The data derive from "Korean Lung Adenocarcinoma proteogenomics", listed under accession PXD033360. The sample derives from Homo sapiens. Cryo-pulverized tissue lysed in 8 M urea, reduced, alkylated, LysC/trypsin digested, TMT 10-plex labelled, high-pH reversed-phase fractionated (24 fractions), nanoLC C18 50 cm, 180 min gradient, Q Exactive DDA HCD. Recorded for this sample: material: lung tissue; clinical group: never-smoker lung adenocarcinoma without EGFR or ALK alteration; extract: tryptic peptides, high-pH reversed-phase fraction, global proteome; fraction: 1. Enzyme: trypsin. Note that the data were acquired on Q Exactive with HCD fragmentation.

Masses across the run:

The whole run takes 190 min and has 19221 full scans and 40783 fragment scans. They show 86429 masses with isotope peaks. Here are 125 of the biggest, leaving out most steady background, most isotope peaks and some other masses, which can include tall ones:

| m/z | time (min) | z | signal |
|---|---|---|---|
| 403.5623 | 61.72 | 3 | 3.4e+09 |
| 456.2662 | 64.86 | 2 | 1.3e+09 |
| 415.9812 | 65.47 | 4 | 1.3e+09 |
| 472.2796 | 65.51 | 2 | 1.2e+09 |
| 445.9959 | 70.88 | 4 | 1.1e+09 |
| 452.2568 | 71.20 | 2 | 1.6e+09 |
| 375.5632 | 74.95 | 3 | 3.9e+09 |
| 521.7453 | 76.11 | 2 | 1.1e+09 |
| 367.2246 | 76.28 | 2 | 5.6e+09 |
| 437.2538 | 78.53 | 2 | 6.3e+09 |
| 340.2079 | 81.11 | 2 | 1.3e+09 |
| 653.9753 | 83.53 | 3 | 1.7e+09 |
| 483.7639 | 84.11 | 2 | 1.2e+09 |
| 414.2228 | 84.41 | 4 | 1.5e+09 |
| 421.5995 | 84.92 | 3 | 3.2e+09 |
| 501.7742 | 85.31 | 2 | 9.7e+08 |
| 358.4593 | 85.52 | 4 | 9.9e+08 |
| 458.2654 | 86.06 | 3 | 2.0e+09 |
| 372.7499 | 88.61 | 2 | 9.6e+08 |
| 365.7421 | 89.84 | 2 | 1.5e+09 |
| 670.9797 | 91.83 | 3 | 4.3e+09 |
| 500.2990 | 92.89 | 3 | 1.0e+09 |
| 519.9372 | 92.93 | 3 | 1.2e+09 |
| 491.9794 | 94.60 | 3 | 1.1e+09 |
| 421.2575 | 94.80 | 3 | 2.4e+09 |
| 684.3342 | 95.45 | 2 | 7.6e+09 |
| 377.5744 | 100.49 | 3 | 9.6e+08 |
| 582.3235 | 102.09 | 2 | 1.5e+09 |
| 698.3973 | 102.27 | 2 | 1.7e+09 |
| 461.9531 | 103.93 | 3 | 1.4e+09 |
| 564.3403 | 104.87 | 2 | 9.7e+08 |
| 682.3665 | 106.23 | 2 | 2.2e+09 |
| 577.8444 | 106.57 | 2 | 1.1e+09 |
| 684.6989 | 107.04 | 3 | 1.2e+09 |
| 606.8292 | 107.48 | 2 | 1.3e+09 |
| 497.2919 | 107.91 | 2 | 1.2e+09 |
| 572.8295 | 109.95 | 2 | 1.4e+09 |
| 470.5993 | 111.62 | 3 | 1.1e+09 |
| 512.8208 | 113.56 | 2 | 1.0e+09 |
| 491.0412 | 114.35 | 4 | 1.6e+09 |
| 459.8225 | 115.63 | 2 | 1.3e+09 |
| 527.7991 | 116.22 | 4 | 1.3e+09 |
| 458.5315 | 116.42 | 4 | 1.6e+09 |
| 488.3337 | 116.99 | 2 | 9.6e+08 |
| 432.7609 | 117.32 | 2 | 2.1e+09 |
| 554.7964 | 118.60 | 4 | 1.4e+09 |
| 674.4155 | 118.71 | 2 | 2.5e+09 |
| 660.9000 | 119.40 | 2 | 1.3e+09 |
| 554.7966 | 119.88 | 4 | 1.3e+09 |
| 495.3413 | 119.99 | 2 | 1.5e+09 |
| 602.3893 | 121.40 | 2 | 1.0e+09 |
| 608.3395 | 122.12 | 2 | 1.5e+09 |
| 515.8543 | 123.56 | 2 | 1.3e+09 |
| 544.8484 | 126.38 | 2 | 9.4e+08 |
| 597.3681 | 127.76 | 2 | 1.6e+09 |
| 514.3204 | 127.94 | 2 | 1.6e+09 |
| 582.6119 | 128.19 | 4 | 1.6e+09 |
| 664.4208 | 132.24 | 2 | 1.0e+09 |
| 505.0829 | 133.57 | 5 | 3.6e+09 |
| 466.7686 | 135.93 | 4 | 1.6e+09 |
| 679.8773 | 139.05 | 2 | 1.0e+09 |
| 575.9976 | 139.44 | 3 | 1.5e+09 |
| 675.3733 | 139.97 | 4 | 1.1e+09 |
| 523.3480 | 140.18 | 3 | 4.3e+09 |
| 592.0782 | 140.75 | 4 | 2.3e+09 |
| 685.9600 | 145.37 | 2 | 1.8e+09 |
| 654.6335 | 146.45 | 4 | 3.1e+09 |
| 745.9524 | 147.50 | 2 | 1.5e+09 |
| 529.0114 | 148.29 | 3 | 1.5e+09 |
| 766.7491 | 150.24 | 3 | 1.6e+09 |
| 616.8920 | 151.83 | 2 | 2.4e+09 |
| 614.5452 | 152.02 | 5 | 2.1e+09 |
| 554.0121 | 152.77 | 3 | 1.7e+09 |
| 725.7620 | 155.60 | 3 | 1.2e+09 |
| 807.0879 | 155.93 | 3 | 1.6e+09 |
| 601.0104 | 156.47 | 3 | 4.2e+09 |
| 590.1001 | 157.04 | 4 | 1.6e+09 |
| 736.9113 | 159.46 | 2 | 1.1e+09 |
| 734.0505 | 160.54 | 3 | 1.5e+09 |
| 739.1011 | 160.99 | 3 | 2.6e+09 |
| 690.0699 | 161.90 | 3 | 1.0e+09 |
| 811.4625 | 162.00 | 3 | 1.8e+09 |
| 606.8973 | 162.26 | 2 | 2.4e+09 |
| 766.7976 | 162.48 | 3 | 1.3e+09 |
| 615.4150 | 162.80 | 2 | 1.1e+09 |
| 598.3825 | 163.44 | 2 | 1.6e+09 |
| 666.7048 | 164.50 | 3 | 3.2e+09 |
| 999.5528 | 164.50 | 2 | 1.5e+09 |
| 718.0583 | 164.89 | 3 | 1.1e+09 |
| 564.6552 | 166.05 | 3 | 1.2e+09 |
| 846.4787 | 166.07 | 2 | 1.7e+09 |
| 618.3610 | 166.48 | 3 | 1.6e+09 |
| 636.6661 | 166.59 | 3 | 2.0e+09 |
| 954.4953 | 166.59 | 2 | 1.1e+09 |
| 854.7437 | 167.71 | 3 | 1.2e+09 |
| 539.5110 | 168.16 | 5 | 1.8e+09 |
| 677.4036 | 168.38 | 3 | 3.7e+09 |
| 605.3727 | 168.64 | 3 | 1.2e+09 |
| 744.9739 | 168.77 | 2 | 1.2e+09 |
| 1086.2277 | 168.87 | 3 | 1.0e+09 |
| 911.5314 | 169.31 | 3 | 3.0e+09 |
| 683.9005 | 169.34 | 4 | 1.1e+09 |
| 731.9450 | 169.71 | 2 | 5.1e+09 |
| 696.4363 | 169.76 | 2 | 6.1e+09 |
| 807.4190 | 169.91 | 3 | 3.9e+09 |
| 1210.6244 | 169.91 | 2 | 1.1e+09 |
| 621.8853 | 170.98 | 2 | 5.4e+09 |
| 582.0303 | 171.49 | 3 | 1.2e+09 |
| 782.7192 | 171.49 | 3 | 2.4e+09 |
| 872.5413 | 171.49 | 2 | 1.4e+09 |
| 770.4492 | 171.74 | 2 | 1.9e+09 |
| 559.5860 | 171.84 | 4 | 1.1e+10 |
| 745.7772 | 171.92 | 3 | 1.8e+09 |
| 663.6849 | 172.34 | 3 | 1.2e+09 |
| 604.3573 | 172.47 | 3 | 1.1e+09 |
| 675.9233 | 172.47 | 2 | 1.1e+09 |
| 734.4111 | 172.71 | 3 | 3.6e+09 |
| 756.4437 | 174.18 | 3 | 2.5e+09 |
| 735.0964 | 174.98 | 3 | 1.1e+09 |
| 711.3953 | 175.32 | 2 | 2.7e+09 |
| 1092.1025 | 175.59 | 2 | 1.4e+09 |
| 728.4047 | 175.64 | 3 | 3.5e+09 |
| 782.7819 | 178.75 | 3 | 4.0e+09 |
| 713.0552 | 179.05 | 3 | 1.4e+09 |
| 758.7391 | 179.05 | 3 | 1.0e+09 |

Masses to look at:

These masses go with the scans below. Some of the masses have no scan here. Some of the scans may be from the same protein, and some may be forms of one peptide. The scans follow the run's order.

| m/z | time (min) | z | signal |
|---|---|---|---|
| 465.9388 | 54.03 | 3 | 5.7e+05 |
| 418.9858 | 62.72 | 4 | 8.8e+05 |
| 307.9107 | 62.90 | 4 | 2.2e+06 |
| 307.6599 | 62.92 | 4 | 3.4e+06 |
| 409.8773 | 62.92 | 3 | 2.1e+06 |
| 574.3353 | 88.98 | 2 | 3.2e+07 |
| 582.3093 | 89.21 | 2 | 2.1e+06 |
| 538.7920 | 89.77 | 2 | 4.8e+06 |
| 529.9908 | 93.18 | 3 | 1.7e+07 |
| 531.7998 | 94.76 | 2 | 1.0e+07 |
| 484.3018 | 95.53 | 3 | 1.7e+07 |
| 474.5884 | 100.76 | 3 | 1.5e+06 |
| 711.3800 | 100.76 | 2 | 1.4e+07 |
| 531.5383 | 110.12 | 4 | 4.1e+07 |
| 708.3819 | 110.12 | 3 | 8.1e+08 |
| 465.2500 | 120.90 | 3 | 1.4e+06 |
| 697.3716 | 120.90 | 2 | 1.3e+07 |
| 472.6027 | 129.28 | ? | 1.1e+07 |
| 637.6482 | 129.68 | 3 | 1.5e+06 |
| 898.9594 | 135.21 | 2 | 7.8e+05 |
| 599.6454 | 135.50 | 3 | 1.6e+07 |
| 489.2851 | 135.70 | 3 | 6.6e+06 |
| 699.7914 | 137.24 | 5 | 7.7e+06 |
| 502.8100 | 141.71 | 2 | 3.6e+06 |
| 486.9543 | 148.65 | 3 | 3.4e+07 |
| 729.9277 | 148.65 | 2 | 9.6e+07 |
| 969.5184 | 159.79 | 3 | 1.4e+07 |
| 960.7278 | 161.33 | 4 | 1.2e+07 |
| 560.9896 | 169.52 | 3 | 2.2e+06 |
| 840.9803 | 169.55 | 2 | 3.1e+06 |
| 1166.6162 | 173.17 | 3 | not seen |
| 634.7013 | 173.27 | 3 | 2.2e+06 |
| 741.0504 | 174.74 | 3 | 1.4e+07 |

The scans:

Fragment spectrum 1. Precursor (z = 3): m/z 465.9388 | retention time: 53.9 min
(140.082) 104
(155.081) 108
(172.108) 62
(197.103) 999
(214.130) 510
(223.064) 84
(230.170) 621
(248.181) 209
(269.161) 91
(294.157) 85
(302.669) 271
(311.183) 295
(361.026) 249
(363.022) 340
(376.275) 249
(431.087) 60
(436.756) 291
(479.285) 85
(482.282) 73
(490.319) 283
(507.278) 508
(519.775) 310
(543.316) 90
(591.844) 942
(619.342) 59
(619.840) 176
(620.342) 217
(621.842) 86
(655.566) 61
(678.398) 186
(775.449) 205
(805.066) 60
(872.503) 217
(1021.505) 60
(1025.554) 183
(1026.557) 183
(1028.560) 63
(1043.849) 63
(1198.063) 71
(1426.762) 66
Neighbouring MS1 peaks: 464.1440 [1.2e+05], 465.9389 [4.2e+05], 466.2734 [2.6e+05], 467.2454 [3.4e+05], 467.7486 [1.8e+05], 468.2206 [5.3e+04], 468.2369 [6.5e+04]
Best candidate: GRPGRPPSTNK(tmt)
Chance of being right: 99%
Explained peaks: 376.275 = y1 | 490.319 = y2 | 678.398 = y4 | 775.449 = y5 | 872.503 = y6 | 436.756 = y6²⁺ | 543.316 = y8²⁺ | 591.844 = y9²⁺ | 214.130 = b2 | 311.183 = b3 | 197.103 = b2-NH3 | 294.157 = b3-NH3 | 507.278 = b5-NH3 | 302.669 = b6-NH3²⁺ | 155.081 = PG internal | 230.170 = tag ion

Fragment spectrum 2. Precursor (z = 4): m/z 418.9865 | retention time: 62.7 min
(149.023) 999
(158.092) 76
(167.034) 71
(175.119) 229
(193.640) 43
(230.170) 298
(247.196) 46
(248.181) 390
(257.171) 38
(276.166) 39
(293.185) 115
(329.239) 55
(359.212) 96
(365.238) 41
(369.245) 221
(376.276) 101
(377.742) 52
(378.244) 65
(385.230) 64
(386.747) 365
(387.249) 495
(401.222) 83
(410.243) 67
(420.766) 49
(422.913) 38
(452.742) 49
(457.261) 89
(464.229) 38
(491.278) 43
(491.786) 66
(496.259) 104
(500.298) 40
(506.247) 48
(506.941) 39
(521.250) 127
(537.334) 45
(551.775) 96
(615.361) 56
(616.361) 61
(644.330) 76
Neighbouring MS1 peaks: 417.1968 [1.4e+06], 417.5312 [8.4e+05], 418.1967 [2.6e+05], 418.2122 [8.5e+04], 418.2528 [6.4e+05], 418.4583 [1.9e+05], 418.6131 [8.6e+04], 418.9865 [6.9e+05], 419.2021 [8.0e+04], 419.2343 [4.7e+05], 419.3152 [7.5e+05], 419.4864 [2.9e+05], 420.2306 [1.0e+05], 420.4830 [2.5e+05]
Best candidate: (tmt)-RPAQSVNR(me)GGMTR
Chance of being right: 90%
Explained peaks: 175.119 = y1 | 276.166 = y2 | 464.229 = y4 | 521.250 = y5 | 452.742 = y8²⁺ | 496.259 = y9²⁺ | 644.330 = y12²⁺ | 193.640 = b1²⁺ | 385.230 = b5²⁺ | 491.786 = b7²⁺ | 422.913 = b10³⁺ | 158.092 = y1-NH3 | 551.775 = y10-NH3²⁺ | 537.334 = b3-NH3 | 230.170 = tag ion

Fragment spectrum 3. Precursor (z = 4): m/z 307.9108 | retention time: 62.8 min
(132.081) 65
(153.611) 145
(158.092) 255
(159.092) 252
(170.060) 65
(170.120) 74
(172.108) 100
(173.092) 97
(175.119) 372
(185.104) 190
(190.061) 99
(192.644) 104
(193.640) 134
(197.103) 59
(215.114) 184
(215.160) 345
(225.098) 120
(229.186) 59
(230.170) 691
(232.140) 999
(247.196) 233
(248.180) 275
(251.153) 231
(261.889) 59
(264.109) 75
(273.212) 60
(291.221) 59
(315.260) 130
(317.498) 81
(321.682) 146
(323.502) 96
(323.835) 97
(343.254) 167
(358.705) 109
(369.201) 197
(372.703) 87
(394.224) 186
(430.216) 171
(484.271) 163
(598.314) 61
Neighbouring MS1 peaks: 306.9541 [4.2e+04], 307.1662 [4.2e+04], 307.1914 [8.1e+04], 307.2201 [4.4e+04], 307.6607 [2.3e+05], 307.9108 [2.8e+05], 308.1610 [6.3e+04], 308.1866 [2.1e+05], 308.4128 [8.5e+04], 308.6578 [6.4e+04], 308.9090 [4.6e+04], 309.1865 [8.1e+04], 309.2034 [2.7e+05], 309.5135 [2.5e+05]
Best candidate: (tmt)-RDWGDHGR picked at isotope +1
Chance of being right: 99%
Explained peaks: 175.119 = y1 | 232.140 = y2 | 369.201 = y3 | 185.104 = y3²⁺ | 193.640 = b1²⁺ | 251.153 = b2²⁺ | 372.703 = b4²⁺ | 430.216 = b5²⁺ | 158.092 = y1-NH3 | 215.114 = y2-NH3 | 484.271 = b2-NH3 | 159.092 = imm(W) | 230.170 = tag ion

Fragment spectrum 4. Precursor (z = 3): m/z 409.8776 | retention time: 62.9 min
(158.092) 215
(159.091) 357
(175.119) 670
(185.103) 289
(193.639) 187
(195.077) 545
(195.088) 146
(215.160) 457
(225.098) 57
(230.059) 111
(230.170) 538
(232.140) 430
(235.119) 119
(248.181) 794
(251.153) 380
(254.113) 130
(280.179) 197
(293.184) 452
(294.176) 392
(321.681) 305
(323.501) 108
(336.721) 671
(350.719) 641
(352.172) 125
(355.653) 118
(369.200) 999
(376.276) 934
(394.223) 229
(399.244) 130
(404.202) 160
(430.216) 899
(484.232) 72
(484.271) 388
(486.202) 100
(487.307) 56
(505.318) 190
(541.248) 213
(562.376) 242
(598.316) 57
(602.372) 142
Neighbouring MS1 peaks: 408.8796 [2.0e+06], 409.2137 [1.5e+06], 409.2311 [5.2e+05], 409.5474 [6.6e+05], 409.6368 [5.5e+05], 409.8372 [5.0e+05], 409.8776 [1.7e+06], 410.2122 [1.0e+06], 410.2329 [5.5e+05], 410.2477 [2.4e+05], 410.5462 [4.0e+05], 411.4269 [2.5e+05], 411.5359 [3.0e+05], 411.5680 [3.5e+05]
Best candidate: (tmt)-RDWGDHGR
Chance of being right: 99%
Explained peaks: 175.119 = y1 | 232.140 = y2 | 369.200 = y3 | 185.103 = y3²⁺ | 541.248 = y5 | 193.639 = b1²⁺ | 251.153 = b2²⁺ | 430.216 = b5²⁺ | 158.092 = y1-NH3 | 352.172 = y3-NH3 | 355.653 = y6-NH3²⁺ | 484.271 = b2-NH3 | 404.202 = precursor-NH3³⁺ | 195.088 = HG internal | 159.091 = imm(W) | 230.170 = tag ion

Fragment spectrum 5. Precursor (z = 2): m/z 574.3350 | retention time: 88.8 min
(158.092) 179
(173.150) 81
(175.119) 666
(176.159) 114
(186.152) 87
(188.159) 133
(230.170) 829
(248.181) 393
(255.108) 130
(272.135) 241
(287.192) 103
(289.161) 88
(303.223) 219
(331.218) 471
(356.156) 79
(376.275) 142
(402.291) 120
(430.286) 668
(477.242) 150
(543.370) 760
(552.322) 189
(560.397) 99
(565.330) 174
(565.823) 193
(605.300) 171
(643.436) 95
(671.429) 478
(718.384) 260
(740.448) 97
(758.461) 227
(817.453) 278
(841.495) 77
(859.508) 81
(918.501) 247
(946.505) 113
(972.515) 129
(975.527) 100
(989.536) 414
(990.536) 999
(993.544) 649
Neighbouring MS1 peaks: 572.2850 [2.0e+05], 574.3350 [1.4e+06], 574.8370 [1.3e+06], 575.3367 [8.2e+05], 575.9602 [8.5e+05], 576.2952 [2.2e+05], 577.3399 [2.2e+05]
Best candidate: (tmt)-TVLQSTNR
Chance of being right: 99%
Explained peaks: 175.119 = y1 | 289.161 = y2 | 477.242 = y4 | 605.300 = y5 | 718.384 = y6 | 817.453 = y7 | 331.218 = b1 | 430.286 = b2 | 543.370 = b3 | 671.429 = b4 | 758.461 = b5 | 859.508 = b6 | 158.092 = y1-NH3 | 272.135 = y2-NH3 | 740.448 = b5-H2O | 841.495 = b6-H2O | 303.223 = a1 | 402.291 = a2 | 643.436 = a4 | 565.330 = precursor-H2O²⁺ | 565.823 = precursor-NH3²⁺ | 230.170 = tag ion

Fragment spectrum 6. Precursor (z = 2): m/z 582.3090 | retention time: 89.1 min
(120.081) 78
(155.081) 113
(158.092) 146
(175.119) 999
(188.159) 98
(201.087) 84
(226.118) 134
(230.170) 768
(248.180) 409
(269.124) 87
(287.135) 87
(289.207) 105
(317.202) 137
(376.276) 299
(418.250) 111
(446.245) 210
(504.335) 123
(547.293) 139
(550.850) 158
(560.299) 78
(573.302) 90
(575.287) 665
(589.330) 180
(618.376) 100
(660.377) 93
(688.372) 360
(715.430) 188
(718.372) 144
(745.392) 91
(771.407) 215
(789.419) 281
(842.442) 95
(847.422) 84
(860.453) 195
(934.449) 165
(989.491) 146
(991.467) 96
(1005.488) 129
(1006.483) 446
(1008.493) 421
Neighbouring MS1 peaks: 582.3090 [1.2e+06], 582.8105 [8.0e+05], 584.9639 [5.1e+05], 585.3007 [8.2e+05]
Best candidate: (tmt)-SEELTAER
Chance of being right: 99%
Explained peaks: 175.119 = y1 | 589.330 = y5 | 718.372 = y6 | 847.422 = y7 | 317.202 = b1 | 446.245 = b2 | 575.287 = b3 | 688.372 = b4 | 789.419 = b5 | 860.453 = b6 | 989.491 = b7 | 158.092 = y1-NH3 | 287.135 = y2-NH3 | 771.407 = b5-H2O | 842.442 = b6-H2O | 289.207 = a1 | 418.250 = a2 | 547.293 = a3 | 660.377 = a4 | 573.302 = precursor-H2O²⁺ | 201.087 = AE internal | 230.170 = tag ion

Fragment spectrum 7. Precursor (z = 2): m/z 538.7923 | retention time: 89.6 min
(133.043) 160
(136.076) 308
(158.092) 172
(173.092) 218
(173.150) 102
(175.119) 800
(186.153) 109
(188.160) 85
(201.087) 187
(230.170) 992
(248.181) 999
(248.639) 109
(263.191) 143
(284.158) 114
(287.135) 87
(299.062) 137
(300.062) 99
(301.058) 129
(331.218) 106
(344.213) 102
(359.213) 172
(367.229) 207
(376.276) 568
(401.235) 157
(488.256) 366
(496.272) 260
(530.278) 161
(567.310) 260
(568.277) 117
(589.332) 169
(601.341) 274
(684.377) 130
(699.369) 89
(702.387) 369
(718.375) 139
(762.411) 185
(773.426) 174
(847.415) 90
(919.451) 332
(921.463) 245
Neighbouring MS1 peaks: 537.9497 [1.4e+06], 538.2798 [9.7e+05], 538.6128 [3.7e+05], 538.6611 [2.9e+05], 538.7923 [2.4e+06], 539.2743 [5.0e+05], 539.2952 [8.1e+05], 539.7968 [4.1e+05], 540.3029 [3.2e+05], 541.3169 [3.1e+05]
Relative to scan 6, this peptide measures about 87.03 Da lighter. The peaks in common include that scan's y1, y5 and y6. Moved by the same mass: that scan's b2 to 359.213 (b1 here), b3 to 488.256 (b2 here), b4 to 601.341 (b3 here), b5 to 702.387 (b4 here), b6 to 773.426 (b5 here).
Best candidate: (tmt)-EELTAER
Chance of being right: 99%
Explained peaks: 175.119 = y1 | 589.332 = y5 | 718.375 = y6 | 359.213 = b1 | 488.256 = b2 | 601.341 = b3 | 702.387 = b4 | 773.426 = b5 | 158.092 = y1-NH3 | 287.135 = y2-NH3 | 684.377 = b4-H2O | 331.218 = a1 | 530.278 = precursor-NH3²⁺ | 230.170 = tag ion

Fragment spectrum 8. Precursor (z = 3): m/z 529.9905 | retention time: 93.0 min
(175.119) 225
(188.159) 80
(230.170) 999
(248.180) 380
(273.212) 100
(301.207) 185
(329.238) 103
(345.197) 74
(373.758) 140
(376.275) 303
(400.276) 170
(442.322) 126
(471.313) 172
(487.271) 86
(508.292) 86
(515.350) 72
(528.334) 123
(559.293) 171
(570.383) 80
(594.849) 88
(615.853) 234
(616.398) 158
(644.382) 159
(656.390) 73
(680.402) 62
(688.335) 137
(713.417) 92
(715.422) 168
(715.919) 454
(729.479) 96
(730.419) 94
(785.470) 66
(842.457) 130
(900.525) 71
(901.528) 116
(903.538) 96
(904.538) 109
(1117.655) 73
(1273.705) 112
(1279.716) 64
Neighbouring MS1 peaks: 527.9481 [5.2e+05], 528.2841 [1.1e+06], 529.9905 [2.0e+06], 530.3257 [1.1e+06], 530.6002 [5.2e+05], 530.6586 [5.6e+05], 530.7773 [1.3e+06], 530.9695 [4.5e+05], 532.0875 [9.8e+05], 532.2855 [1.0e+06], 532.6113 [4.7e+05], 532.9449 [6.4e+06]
Best candidate: (tmt)-AVAGQGELTRK(tmt)
Chance of being right: 99%
Explained peaks: 376.275 = y1 | 373.758 = y4²⁺ | 1117.655 = y8 | 594.849 = y9²⁺ | 644.382 = y10²⁺ | 301.207 = b1 | 400.276 = b2 | 471.313 = b3 | 528.334 = b4 | 656.390 = b5 | 713.417 = b6 | 842.457 = b7 | 515.350 = y2-NH3 | 616.398 = y3-NH3 | 729.479 = y4-NH3 | 273.212 = a1 | 230.170 = tag ion

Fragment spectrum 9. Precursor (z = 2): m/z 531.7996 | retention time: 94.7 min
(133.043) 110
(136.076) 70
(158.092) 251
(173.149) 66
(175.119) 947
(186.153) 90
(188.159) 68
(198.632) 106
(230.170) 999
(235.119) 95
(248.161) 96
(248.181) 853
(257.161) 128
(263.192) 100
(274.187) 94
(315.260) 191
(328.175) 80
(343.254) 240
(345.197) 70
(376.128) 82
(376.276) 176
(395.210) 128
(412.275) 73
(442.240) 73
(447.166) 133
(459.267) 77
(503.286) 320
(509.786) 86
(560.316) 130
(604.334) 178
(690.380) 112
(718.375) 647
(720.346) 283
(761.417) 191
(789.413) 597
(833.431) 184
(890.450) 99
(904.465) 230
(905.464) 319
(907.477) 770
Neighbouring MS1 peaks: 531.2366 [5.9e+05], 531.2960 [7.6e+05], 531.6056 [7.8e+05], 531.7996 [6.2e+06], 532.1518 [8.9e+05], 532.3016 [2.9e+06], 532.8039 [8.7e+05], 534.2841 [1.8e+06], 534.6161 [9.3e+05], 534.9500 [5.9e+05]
Best candidate: (tmt)-LC(cam)TNAVR
Chance of being right: 99%
Explained peaks: 175.119 = y1 | 274.187 = y2 | 459.267 = y4 | 560.316 = y5 | 720.346 = y6 | 343.254 = b1 | 503.286 = b2 | 604.334 = b3 | 718.375 = b4 | 789.413 = b5 | 158.092 = y1-NH3 | 257.161 = y2-NH3 | 442.240 = y4-NH3 | 315.260 = a1 | 690.380 = a4 | 761.417 = a5 | 376.128 = C(cam)TN internal | 447.166 = C(cam)TNA internal | 133.043 = imm(C(cam)) | 230.170 = tag ion

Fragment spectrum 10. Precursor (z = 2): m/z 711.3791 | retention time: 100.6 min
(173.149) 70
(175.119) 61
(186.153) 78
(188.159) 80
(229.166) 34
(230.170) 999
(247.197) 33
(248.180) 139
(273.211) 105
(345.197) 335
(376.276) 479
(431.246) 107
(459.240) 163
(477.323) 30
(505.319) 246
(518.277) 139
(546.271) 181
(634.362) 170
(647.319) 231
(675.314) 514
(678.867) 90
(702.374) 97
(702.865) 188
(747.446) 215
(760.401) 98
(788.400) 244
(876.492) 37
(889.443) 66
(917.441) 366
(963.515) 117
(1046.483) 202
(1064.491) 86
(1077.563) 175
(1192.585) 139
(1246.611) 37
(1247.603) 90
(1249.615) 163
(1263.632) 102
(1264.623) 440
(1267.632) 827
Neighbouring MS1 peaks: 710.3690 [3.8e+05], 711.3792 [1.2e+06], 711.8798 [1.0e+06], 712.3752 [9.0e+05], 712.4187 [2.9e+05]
Best candidate: (tmt)-DNSELEEK(tmt)
Chance of being right: 99%
Explained peaks: 376.276 = y1 | 505.319 = y2 | 634.362 = y3 | 747.446 = y4 | 876.492 = y5 | 963.515 = y6 | 1077.563 = y7 | 345.197 = b1 | 459.240 = b2 | 546.271 = b3 | 675.314 = b4 | 788.400 = b5 | 917.441 = b6 | 1046.483 = b7 | 431.246 = a2 | 518.277 = a3 | 647.319 = a4 | 760.401 = a5 | 889.443 = a6 | 702.374 = precursor-H2O²⁺ | 702.865 = precursor-NH3²⁺ | 230.170 = tag ion

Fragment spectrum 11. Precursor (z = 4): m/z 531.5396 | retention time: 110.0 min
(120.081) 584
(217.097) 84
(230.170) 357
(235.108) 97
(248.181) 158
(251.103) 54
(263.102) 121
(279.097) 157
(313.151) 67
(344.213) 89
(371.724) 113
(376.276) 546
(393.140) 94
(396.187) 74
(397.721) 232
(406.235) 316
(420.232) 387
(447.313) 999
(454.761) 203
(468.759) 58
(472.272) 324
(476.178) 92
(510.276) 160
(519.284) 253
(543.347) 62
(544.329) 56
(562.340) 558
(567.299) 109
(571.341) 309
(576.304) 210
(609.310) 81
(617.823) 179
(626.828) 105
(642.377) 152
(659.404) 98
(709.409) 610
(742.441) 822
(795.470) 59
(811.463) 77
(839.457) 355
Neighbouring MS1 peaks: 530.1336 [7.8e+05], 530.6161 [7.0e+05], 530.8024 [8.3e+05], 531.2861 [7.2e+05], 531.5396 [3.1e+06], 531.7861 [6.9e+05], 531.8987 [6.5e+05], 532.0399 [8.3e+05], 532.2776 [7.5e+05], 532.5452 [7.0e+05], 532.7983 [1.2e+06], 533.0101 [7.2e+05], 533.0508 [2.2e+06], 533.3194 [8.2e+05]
Best candidate: (tmt)-NQVAMNPTNTIFDAK(tmt) picked at isotope +1
Chance of being right: 95%
Explained peaks: 376.276 = y1 | 447.313 = y2 | 562.340 = y3 | 709.409 = y4 | 344.213 = b1 | 472.272 = b2 | 571.341 = b3 | 642.377 = b4 | 544.329 = y3-H2O | 543.347 = a3 | 235.108 = FD-CO internal | 263.102 = FD internal | 313.151 = NPT internal | 120.081 = imm(F) | 230.170 = tag ion

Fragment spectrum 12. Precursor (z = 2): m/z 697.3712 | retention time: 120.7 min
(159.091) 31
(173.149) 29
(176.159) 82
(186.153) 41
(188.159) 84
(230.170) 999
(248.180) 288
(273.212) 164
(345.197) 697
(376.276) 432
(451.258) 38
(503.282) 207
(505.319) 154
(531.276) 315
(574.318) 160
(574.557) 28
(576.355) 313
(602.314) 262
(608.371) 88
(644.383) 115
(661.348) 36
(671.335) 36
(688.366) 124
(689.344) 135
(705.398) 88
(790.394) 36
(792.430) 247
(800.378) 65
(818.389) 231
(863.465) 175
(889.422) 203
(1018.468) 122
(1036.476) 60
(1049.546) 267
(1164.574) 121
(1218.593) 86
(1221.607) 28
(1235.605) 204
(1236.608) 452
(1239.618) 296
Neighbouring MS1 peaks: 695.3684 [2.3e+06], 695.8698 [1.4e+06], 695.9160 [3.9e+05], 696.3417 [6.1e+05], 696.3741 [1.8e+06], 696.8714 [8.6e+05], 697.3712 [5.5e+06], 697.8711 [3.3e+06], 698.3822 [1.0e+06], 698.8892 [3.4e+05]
Best candidate: (tmt)-DWASEAEK(tmt)
Chance of being right: 99%
Explained peaks: 376.276 = y1 | 505.319 = y2 | 576.355 = y3 | 705.398 = y4 | 792.430 = y5 | 863.465 = y6 | 1049.546 = y7 | 345.197 = b1 | 531.276 = b2 | 602.314 = b3 | 689.344 = b4 | 818.389 = b5 | 889.422 = b6 | 1018.468 = b7 | 671.335 = b4-H2O | 800.378 = b5-H2O | 503.282 = a2 | 574.318 = a3 | 661.348 = a4 | 790.394 = a5 | 688.366 = precursor-H2O²⁺ | 159.091 = imm(W) | 230.170 = tag ion

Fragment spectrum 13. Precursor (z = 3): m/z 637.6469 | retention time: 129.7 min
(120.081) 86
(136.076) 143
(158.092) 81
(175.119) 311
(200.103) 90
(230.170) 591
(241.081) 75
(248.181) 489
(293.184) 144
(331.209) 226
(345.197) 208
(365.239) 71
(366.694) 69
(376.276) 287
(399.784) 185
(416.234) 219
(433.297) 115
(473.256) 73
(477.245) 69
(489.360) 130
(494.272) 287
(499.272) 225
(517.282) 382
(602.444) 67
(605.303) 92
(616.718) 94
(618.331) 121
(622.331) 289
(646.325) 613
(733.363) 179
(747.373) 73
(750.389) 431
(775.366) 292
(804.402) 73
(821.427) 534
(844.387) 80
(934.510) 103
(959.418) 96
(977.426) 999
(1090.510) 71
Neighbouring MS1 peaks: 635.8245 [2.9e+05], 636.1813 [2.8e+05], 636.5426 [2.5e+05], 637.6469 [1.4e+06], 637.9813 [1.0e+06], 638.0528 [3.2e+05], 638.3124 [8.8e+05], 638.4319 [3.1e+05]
Best candidate: (tmt)-DATEESDLAQQYGVR
Chance of being right: 99%
Explained peaks: 175.119 = y1 | 331.209 = y3 | 494.272 = y4 | 622.331 = y5 | 750.389 = y6 | 821.427 = y7 | 934.510 = y8 | 345.197 = b1 | 416.234 = b2 | 517.282 = b3 | 646.325 = b4 | 775.366 = b5 | 977.426 = b7 | 1090.510 = b8 | 158.092 = y1-NH3 | 477.245 = y4-NH3 | 605.303 = y5-NH3 | 733.363 = y6-NH3 | 804.402 = y7-NH3 | 499.272 = b3-H2O | 844.387 = b6-H2O | 959.418 = b7-H2O | 618.331 = a4 | 747.373 = a5 | 200.103 = AQ internal | 136.076 = imm(Y) | 230.170 = tag ion

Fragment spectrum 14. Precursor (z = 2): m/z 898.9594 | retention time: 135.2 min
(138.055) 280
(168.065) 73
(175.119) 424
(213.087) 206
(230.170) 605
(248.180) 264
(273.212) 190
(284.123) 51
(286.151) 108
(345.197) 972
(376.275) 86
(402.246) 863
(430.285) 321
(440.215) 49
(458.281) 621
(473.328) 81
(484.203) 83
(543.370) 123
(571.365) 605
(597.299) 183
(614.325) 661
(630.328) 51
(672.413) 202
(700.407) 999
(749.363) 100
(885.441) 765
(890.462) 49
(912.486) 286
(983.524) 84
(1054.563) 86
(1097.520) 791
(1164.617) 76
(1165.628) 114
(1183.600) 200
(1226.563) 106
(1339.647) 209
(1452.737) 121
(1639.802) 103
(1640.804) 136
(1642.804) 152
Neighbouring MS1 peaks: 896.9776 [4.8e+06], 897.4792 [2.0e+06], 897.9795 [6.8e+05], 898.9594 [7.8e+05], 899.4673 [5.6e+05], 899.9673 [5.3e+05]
Best candidate: (tmt)-DILEPDAAEPDVQR
Chance of being right: 90%
Explained peaks: 175.119 = y1 | 402.246 = y3 | 614.325 = y5 | 885.441 = y8 | 1097.520 = y10 | 1226.563 = y11 | 1339.647 = y12 | 1452.737 = y13 | 345.197 = b1 | 458.281 = b2 | 571.365 = b3 | 700.407 = b4 | 912.486 = b6 | 983.524 = b7 | 1054.563 = b8 | 1183.600 = b9 | 286.151 = y2-NH3 | 597.299 = y5-NH3 | 430.285 = a2 | 543.370 = a3 | 672.413 = a4 | 213.087 = PD internal | 284.123 = PDA internal | 440.215 = PDVQ internal | 484.203 = PDAAE internal | 230.170 = tag ion

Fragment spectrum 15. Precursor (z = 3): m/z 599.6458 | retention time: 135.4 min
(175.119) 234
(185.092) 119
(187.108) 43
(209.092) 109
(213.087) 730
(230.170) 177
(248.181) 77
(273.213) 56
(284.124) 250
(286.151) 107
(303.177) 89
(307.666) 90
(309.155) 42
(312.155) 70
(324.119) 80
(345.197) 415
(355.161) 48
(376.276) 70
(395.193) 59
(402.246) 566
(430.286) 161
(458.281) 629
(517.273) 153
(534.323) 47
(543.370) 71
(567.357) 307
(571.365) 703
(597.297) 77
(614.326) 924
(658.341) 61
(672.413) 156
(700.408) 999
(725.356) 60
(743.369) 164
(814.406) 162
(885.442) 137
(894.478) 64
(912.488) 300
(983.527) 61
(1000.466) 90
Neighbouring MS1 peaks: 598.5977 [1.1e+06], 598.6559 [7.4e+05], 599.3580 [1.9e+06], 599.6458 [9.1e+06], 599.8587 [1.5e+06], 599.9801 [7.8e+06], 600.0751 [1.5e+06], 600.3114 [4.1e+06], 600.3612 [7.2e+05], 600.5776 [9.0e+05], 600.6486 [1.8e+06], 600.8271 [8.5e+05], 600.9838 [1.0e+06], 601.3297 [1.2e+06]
Same neutral mass as scan 14, at another charge and at about the same time. Shared peaks include that scan's b3, b4, b6, b7, y1, y3, y5 and y8.
Best candidate: (tmt)-DILEPDAAEPDVQR
Chance of being right: 99%
Explained peaks: 175.119 = y1 | 303.177 = y2 | 402.246 = y3 | 517.273 = y4 | 614.326 = y5 | 307.666 = y5²⁺ | 743.369 = y6 | 814.406 = y7 | 885.442 = y8 | 1000.466 = y9 | 345.197 = b1 | 458.281 = b2 | 571.365 = b3 | 700.408 = b4 | 912.488 = b6 | 983.527 = b7 | 286.151 = y2-NH3 | 597.297 = y5-NH3 | 725.356 = y6-H2O | 894.478 = b6-H2O | 430.286 = a2 | 543.370 = a3 | 672.413 = a4 | 185.092 = PD-CO internal | 213.087 = PD internal | 284.124 = PDA internal | 312.155 = PDV internal | 355.161 = PDAA internal | 230.170 = tag ion

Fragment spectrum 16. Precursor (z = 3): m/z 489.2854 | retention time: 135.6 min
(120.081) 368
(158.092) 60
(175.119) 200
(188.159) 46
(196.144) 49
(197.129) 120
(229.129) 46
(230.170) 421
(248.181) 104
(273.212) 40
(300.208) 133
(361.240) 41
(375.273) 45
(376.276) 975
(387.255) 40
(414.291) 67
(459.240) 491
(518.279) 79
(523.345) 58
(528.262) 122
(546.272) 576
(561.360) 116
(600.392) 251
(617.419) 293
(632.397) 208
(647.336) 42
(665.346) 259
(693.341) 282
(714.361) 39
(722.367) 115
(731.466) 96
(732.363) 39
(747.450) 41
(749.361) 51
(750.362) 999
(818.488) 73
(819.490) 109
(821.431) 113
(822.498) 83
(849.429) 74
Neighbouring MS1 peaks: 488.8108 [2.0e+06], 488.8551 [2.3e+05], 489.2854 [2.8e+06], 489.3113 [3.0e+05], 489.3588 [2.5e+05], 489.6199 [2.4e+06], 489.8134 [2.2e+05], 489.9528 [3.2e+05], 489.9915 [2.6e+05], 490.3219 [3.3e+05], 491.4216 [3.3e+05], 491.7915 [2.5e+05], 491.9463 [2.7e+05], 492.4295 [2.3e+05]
Best candidate: (tmt)-GGDSFGVQIK(tmt)
Chance of being right: 99%
Explained peaks: 376.276 = y1 | 617.419 = y3 | 387.255 = y5²⁺ | 459.240 = b3 | 546.272 = b4 | 693.341 = b5 | 750.362 = b6 | 849.429 = b7 | 600.392 = y3-NH3 | 528.262 = b4-H2O | 518.279 = a4 | 665.346 = a5 | 722.367 = a6 | 821.431 = a7 | 120.081 = imm(F) | 230.170 = tag ion

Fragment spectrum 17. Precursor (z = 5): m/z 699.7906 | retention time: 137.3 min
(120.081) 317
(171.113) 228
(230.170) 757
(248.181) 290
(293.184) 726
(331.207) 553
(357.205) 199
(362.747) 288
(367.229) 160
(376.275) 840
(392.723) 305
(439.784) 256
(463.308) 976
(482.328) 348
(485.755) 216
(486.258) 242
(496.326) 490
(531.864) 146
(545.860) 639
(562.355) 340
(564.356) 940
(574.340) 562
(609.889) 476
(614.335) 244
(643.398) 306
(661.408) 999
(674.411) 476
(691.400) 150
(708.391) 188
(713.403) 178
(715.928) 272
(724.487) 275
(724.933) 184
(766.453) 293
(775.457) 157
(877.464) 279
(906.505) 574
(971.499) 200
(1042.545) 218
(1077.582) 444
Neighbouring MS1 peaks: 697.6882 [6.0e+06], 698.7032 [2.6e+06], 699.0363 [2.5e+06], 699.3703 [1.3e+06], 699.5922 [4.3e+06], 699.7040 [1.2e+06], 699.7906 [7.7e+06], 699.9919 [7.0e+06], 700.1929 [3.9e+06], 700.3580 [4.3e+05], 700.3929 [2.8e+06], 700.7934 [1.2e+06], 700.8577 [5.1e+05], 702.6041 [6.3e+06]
Best candidate: (tmt)-HK(tmt)PGIVQETTFDLGGDIHSGTALPTSK(tmt) picked at isotope +1
Chance of being right: 99%
Explained peaks: 376.275 = y1 | 463.308 = y2 | 564.356 = y3 | 661.408 = y4 | 331.207 = y4²⁺ | 367.229 = b1 | 724.487 = b2 | 362.747 = b2²⁺ | 439.784 = b4²⁺ | 496.326 = b5²⁺ | 545.860 = b6²⁺ | 609.889 = b7²⁺ | 674.411 = b8²⁺ | 724.933 = b9²⁺ | 775.457 = b10²⁺ | 906.505 = b12²⁺ | 1077.582 = b16²⁺ | 643.398 = y4-H2O | 715.928 = b9-H2O²⁺ | 766.453 = b10-H2O²⁺ | 171.113 = GI internal | 120.081 = imm(F) | 230.170 = tag ion

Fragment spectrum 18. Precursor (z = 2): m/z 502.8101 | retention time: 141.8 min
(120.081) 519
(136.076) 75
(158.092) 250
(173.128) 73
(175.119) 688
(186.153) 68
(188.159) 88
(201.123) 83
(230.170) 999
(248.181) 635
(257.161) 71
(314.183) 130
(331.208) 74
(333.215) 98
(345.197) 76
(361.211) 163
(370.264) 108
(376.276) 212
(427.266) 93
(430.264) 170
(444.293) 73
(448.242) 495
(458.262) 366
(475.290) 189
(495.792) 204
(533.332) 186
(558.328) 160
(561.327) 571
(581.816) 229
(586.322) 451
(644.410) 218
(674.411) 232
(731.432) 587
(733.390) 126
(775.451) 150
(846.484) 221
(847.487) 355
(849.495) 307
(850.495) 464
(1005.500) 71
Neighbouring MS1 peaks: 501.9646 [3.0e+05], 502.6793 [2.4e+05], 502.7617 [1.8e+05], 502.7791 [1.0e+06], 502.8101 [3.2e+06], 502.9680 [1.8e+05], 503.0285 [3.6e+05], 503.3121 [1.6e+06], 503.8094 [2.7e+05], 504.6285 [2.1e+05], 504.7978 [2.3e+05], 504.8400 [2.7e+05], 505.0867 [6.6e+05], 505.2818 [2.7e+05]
Best candidate: (tmt)-MSILGVR
Chance of being right: 99%
Explained peaks: 175.119 = y1 | 331.208 = y3 | 444.293 = y4 | 644.410 = y6 | 361.211 = b1 | 448.242 = b2 | 561.327 = b3 | 674.411 = b4 | 731.432 = b5 | 158.092 = y1-NH3 | 257.161 = y2-NH3 | 314.183 = y3-NH3 | 427.266 = y4-NH3 | 333.215 = a1 | 533.332 = a3 | 230.170 = tag ion

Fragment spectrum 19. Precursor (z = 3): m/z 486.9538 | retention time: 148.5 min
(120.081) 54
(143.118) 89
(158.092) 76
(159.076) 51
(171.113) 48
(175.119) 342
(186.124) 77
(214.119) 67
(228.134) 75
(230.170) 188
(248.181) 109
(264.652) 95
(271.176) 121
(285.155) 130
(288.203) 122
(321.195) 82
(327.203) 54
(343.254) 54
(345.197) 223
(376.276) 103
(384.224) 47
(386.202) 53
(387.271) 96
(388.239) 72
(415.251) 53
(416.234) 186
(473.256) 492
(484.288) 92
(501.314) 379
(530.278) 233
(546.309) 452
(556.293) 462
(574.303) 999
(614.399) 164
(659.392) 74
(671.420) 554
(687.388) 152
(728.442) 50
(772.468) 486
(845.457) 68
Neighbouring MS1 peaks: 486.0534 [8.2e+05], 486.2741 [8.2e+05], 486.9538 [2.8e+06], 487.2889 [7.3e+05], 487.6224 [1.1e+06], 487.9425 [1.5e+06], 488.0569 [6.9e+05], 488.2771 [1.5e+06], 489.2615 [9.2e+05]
Best candidate: (tmt)-DAGTITGLNVLR
Chance of being right: 99%
Explained peaks: 175.119 = y1 | 288.203 = y2 | 387.271 = y3 | 501.314 = y4 | 614.399 = y5 | 671.420 = y6 | 772.468 = y7 | 345.197 = b1 | 416.234 = b2 | 473.256 = b3 | 574.303 = b4 | 687.388 = b5 | 845.457 = b7 | 158.092 = y1-NH3 | 271.176 = y2-NH3 | 484.288 = y4-NH3 | 556.293 = b4-H2O | 388.239 = a2 | 546.309 = a4 | 659.392 = a5 | 143.118 = GL-CO internal | 159.076 = GT internal | 171.113 = GL internal | 186.124 = NV-CO internal | 214.119 = NV internal | 228.134 = LN internal | 285.155 = GLN internal | 327.203 = LNV internal | 384.224 = GLNV internal | 386.202 = TGLN internal | 230.170 = tag ion

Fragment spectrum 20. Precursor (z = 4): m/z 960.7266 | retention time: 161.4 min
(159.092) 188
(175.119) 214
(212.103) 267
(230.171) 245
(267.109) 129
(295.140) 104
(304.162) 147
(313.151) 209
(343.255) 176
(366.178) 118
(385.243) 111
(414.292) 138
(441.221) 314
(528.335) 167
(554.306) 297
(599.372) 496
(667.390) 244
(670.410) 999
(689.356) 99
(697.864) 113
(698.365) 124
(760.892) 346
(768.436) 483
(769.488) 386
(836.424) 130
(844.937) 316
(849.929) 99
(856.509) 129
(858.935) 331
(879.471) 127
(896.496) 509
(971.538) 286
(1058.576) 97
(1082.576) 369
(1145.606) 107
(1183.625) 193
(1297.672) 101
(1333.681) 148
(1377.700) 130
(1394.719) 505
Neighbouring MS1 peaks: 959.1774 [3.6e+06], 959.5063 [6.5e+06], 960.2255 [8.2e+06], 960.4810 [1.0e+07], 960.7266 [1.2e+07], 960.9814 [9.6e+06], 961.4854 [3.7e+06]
Best candidate: (tmt)-IAGGAAVSDSSSTSM(ox)NVYSLSVDPNTWQTLLHER picked at isotope +1
Chance of being right: 95%
Explained peaks: 175.119 = y1 | 304.162 = y2 | 441.221 = y3 | 554.306 = y4 | 667.390 = y5 | 768.436 = y6 | 896.496 = y7 | 1082.576 = y8 | 1183.625 = y9 | 1297.672 = y10 | 1394.719 = y11 | 697.864 = y11²⁺ | 343.255 = b1 | 414.292 = b2 | 528.335 = b4 | 599.372 = b5 | 670.410 = b6 | 856.509 = b8 | 971.538 = b9 | 1058.576 = b10 | 1145.606 = b11 | 1333.681 = b13 | 879.471 = y7-NH3 | 1377.700 = y11-NH3 | 689.356 = y11-NH3²⁺ | 212.103 = PN internal | 267.109 = HE internal | 295.140 = PNT-H2O internal | 313.151 = PNT internal | 159.092 = imm(W) | 230.171 = tag ion | 698.365 = y11²⁺ M+1

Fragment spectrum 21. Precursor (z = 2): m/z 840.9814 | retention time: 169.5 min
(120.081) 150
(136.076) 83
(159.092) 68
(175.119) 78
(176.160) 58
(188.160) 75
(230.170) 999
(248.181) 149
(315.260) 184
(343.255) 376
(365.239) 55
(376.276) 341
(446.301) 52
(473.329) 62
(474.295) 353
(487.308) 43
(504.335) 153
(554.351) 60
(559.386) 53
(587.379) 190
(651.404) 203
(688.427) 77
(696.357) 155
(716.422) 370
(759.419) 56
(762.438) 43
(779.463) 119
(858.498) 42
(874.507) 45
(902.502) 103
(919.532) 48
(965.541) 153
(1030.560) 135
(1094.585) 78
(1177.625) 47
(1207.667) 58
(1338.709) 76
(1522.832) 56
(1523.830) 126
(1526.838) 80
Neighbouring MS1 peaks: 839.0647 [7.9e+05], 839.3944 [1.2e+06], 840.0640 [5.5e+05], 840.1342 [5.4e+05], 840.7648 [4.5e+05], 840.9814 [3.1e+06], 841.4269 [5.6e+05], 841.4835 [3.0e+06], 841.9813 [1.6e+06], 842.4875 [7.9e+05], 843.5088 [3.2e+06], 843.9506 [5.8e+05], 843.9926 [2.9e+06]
Best candidate: (tmt)-LMLEWQFQK(tmt)
Chance of being right: 99%
Explained peaks: 376.276 = y1 | 504.335 = y2 | 651.404 = y3 | 779.463 = y4 | 965.541 = y5 | 1094.585 = y6 | 1207.667 = y7 | 1338.709 = y8 | 343.255 = b1 | 474.295 = b2 | 587.379 = b3 | 716.422 = b4 | 902.502 = b5 | 1030.560 = b6 | 1177.625 = b7 | 487.308 = y2-NH3 | 762.438 = y4-NH3 | 315.260 = a1 | 446.301 = a2 | 559.386 = a3 | 688.427 = a4 | 874.507 = a5 | 120.081 = imm(F) | 159.092 = imm(W) | 230.170 = tag ion

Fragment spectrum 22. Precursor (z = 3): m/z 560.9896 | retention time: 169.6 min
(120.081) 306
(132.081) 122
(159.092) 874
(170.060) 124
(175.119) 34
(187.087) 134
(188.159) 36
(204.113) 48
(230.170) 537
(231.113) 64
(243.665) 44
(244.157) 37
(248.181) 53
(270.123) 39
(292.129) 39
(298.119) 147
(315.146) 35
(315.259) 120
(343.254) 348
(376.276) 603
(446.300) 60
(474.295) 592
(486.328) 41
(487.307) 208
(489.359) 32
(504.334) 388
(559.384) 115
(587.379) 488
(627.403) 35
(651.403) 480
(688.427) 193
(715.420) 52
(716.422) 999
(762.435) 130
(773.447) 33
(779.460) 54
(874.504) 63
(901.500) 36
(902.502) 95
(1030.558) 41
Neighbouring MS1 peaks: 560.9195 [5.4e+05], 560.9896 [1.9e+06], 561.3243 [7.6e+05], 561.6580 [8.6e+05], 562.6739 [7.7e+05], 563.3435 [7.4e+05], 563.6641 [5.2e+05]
The same neutral mass as scan 21, in a different charge state and at about the same time. Recurring here: that scan's b3, b4, b5, b6, y1, y2, y3 and y4.
Best candidate: (tmt)-LMLEWQFQK(tmt)
Chance of being right: 99%
Explained peaks: 376.276 = y1 | 504.334 = y2 | 651.403 = y3 | 779.460 = y4 | 343.254 = b1 | 474.295 = b2 | 587.379 = b3 | 716.422 = b4 | 902.502 = b5 | 1030.558 = b6 | 486.328 = y2-H2O | 487.307 = y2-NH3 | 244.157 = y2-NH3²⁺ | 762.435 = y4-NH3 | 315.259 = a1 | 446.300 = a2 | 559.384 = a3 | 688.427 = a4 | 874.504 = a5 | 315.146 = WQ internal | 120.081 = imm(F) | 159.092 = imm(W) | 230.170 = tag ion

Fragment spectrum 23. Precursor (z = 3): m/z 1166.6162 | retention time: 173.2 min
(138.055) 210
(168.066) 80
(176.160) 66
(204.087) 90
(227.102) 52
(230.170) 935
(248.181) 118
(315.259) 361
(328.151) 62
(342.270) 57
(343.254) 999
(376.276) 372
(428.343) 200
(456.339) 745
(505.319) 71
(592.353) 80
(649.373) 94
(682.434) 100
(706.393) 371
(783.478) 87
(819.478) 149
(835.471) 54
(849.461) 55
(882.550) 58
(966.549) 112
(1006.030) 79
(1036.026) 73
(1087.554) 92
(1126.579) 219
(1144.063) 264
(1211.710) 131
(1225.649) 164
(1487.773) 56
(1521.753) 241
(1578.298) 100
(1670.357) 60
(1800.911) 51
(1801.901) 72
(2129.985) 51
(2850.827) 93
Best candidate: (tmt)-LLPETVTIDSERNPSEYVVC(cam)FLGGSEK(tmt)
Chance of being right: 99%
Explained peaks: 376.276 = y1 | 505.319 = y2 | 592.353 = y3 | 649.373 = y4 | 706.393 = y5 | 819.478 = y6 | 966.549 = y7 | 1126.579 = y8 | 1225.649 = y9 | 1487.773 = y11 | 1800.911 = y14 | 1036.026 = y16²⁺ | 1144.063 = y18²⁺ | 1521.753 = y25²⁺ | 1578.298 = y26²⁺ | 343.254 = b1 | 456.339 = b2 | 682.434 = b4 | 783.478 = b5 | 882.550 = b6 | 1211.710 = b9 | 849.461 = b13²⁺ | 1006.030 = b16²⁺ | 1087.554 = b17²⁺ | 315.259 = a1 | 428.343 = a2 | 227.102 = PE internal | 328.151 = PET internal | 230.170 = tag ion | 1801.901 = y14 M+1

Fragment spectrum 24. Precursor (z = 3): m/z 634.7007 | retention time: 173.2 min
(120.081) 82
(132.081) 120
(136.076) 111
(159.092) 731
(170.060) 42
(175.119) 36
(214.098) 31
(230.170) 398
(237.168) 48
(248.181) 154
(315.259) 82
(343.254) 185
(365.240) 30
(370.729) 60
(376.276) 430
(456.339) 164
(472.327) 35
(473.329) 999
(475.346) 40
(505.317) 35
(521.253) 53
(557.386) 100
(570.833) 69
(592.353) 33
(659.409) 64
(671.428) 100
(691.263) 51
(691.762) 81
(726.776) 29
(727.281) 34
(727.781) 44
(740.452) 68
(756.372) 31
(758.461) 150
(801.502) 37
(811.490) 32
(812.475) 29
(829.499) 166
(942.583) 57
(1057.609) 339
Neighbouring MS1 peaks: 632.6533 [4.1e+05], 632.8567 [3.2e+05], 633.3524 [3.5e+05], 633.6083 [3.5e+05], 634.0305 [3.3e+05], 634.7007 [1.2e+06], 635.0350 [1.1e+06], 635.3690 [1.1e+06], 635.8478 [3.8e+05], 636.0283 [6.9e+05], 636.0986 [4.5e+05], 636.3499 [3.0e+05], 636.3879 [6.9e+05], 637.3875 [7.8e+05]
Best candidate: (tmt)-IITNSALDWWPK(tmt)
Chance of being right: 99%
Explained peaks: 376.276 = y1 | 473.329 = y2 | 237.168 = y2²⁺ | 659.409 = y3 | 343.254 = b1 | 456.339 = b2 | 557.386 = b3 | 671.428 = b4 | 758.461 = b5 | 829.499 = b6 | 942.583 = b7 | 1057.609 = b8 | 740.452 = b5-H2O | 811.490 = b6-H2O | 812.475 = b6-NH3 | 315.259 = a1 | 801.502 = a6 | 159.092 = imm(W) | 230.170 = tag ion

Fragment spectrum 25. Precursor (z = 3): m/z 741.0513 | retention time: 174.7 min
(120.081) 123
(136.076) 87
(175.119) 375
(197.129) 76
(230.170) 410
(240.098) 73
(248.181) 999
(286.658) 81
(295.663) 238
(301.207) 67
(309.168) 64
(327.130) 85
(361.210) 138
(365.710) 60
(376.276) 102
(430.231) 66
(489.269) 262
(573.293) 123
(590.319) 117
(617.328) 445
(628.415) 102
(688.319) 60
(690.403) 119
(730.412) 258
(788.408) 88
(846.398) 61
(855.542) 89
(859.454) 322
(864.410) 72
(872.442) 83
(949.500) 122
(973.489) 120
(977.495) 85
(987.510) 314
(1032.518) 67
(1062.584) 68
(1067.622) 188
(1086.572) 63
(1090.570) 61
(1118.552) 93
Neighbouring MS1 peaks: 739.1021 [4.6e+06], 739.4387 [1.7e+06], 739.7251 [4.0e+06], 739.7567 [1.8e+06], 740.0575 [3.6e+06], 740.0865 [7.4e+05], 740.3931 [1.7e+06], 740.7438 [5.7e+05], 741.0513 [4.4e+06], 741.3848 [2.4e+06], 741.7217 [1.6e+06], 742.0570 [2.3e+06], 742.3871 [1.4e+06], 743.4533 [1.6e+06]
Best candidate: (tmt)-MQQLEQMLTALDQMRR
Chance of being right: 99%
Explained peaks: 175.119 = y1 | 590.319 = y4 | 295.663 = y4²⁺ | 361.210 = b1 | 489.269 = b2 | 617.328 = b3 | 730.412 = b4 | 859.454 = b5 | 987.510 = b6 | 1118.552 = b7 | 573.293 = y4-NH3 | 688.319 = y5-NH3 | 872.442 = y7-NH3 | 973.489 = y8-NH3 | 1086.572 = y9-NH3 | 230.170 = tag ion

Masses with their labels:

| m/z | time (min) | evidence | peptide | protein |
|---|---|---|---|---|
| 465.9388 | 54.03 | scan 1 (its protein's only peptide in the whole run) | GRPGRPPSTNK(tmt) | STAG1 (rests on one peptide) |
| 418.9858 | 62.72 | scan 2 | (tmt)-RPAQSVNR(me)GGMTR | ALYREF |
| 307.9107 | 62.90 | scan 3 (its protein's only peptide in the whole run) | (tmt)-RDWGDHGR picked at isotope +1 | SAFB (rests on one peptide) |
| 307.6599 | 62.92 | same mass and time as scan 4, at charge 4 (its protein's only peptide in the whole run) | (tmt)-RDWGDHGR | SAFB (rests on one peptide) |
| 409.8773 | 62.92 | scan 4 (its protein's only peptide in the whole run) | (tmt)-RDWGDHGR | SAFB (rests on one peptide) |
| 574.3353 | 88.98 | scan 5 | (tmt)-TVLQSTNR | CGN |
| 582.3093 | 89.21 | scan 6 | (tmt)-SEELTAER | P4HB |
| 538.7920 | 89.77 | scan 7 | (tmt)-EELTAER | P4HB |
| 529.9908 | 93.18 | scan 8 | (tmt)-AVAGQGELTRK(tmt) | CGN |
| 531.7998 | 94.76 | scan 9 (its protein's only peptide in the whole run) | (tmt)-LC(cam)TNAVR | F11 (rests on one peptide) |
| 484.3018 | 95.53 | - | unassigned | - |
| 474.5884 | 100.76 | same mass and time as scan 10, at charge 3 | (tmt)-DNSELEEK(tmt) | RAD50 |
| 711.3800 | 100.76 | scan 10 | (tmt)-DNSELEEK(tmt) | RAD50 |
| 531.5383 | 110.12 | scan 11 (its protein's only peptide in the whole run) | (tmt)-NQVAMNPTNTIFDAK(tmt) picked at isotope +1 | HSPA2 (rests on one peptide) |
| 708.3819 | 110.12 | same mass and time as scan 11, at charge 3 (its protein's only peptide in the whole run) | (tmt)-NQVAMNPTNTIFDAK(tmt) picked at isotope +1 | HSPA2 (rests on one peptide) |
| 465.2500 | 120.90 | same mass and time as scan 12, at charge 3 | (tmt)-DWASEAEK(tmt) | CGN |
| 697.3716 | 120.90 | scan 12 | (tmt)-DWASEAEK(tmt) | CGN |
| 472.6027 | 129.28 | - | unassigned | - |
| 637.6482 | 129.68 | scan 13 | (tmt)-DATEESDLAQQYGVR | P4HB |
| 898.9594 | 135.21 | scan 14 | (tmt)-DILEPDAAEPDVQR | GSDMD |
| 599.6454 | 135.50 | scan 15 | (tmt)-DILEPDAAEPDVQR | GSDMD |
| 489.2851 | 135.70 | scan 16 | (tmt)-GGDSFGVQIK(tmt) | CGN |
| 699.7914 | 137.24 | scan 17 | (tmt)-HK(tmt)PGIVQETTFDLGGDIHSGTALPTSK(tmt) picked at isotope +1 | AFDN |
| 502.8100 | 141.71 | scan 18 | (tmt)-MSILGVR | RAD50 |
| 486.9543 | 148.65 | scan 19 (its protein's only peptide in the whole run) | (tmt)-DAGTITGLNVLR | HSPA2 (rests on one peptide) |
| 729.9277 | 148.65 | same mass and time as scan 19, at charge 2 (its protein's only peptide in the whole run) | (tmt)-DAGTITGLNVLR | HSPA2 (rests on one peptide) |
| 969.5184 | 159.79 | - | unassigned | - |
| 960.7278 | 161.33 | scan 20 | (tmt)-IAGGAAVSDSSSTSM(ox)NVYSLSVDPNTWQTLLHER picked at isotope +1 | GSDMD |
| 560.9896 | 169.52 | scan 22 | (tmt)-LMLEWQFQK(tmt) | AFDN |
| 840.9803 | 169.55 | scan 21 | (tmt)-LMLEWQFQK(tmt) | AFDN |
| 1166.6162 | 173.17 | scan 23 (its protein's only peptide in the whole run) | (tmt)-LLPETVTIDSERNPSEYVVC(cam)FLGGSEK(tmt) | C17orf75 (rests on one peptide) |
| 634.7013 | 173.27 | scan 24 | (tmt)-IITNSALDWWPK(tmt) | NF1 |
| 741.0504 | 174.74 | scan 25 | (tmt)-MQQLEQMLTALDQMRR | STAT3 |

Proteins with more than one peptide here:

- Scans 5, 8, 12 and 16: 4 peptides of Cingulin (CGN, Q9P2M7). These scans cover residues 74-83, 357-367, 896-903 and 1069-1076 of its 1203 residues.
- Scans 6, 7 and 13: 3 peptides of Protein disulfide-isomerase (P4HB, P07237). These scans cover residues 83-97 and 331-338 of its 508 residues.
- Scans 10 and 18: 2 peptides of DNA repair protein RAD50 (RAD50, Q92878). These scans cover residues 7-13 and 285-292 of its 1312 residues.
- Scans 11 and 19: 2 peptides of Heat shock-related 70 kDa protein 2 (HSPA2, P54652). These scans cover residues 58-72 and 161-172 of its 639 residues.
- Scans 14, 15 and 20: 2 peptides of Gasdermin-D (GSDMD, P57764). These scans cover residues 63-76 and 104-137 of its 484 residues.
- Scans 17, 21 and 22: 2 peptides of Afadin (AFDN, P55196). These scans cover residues 524-550 and 1560-1568 of its 1824 residues.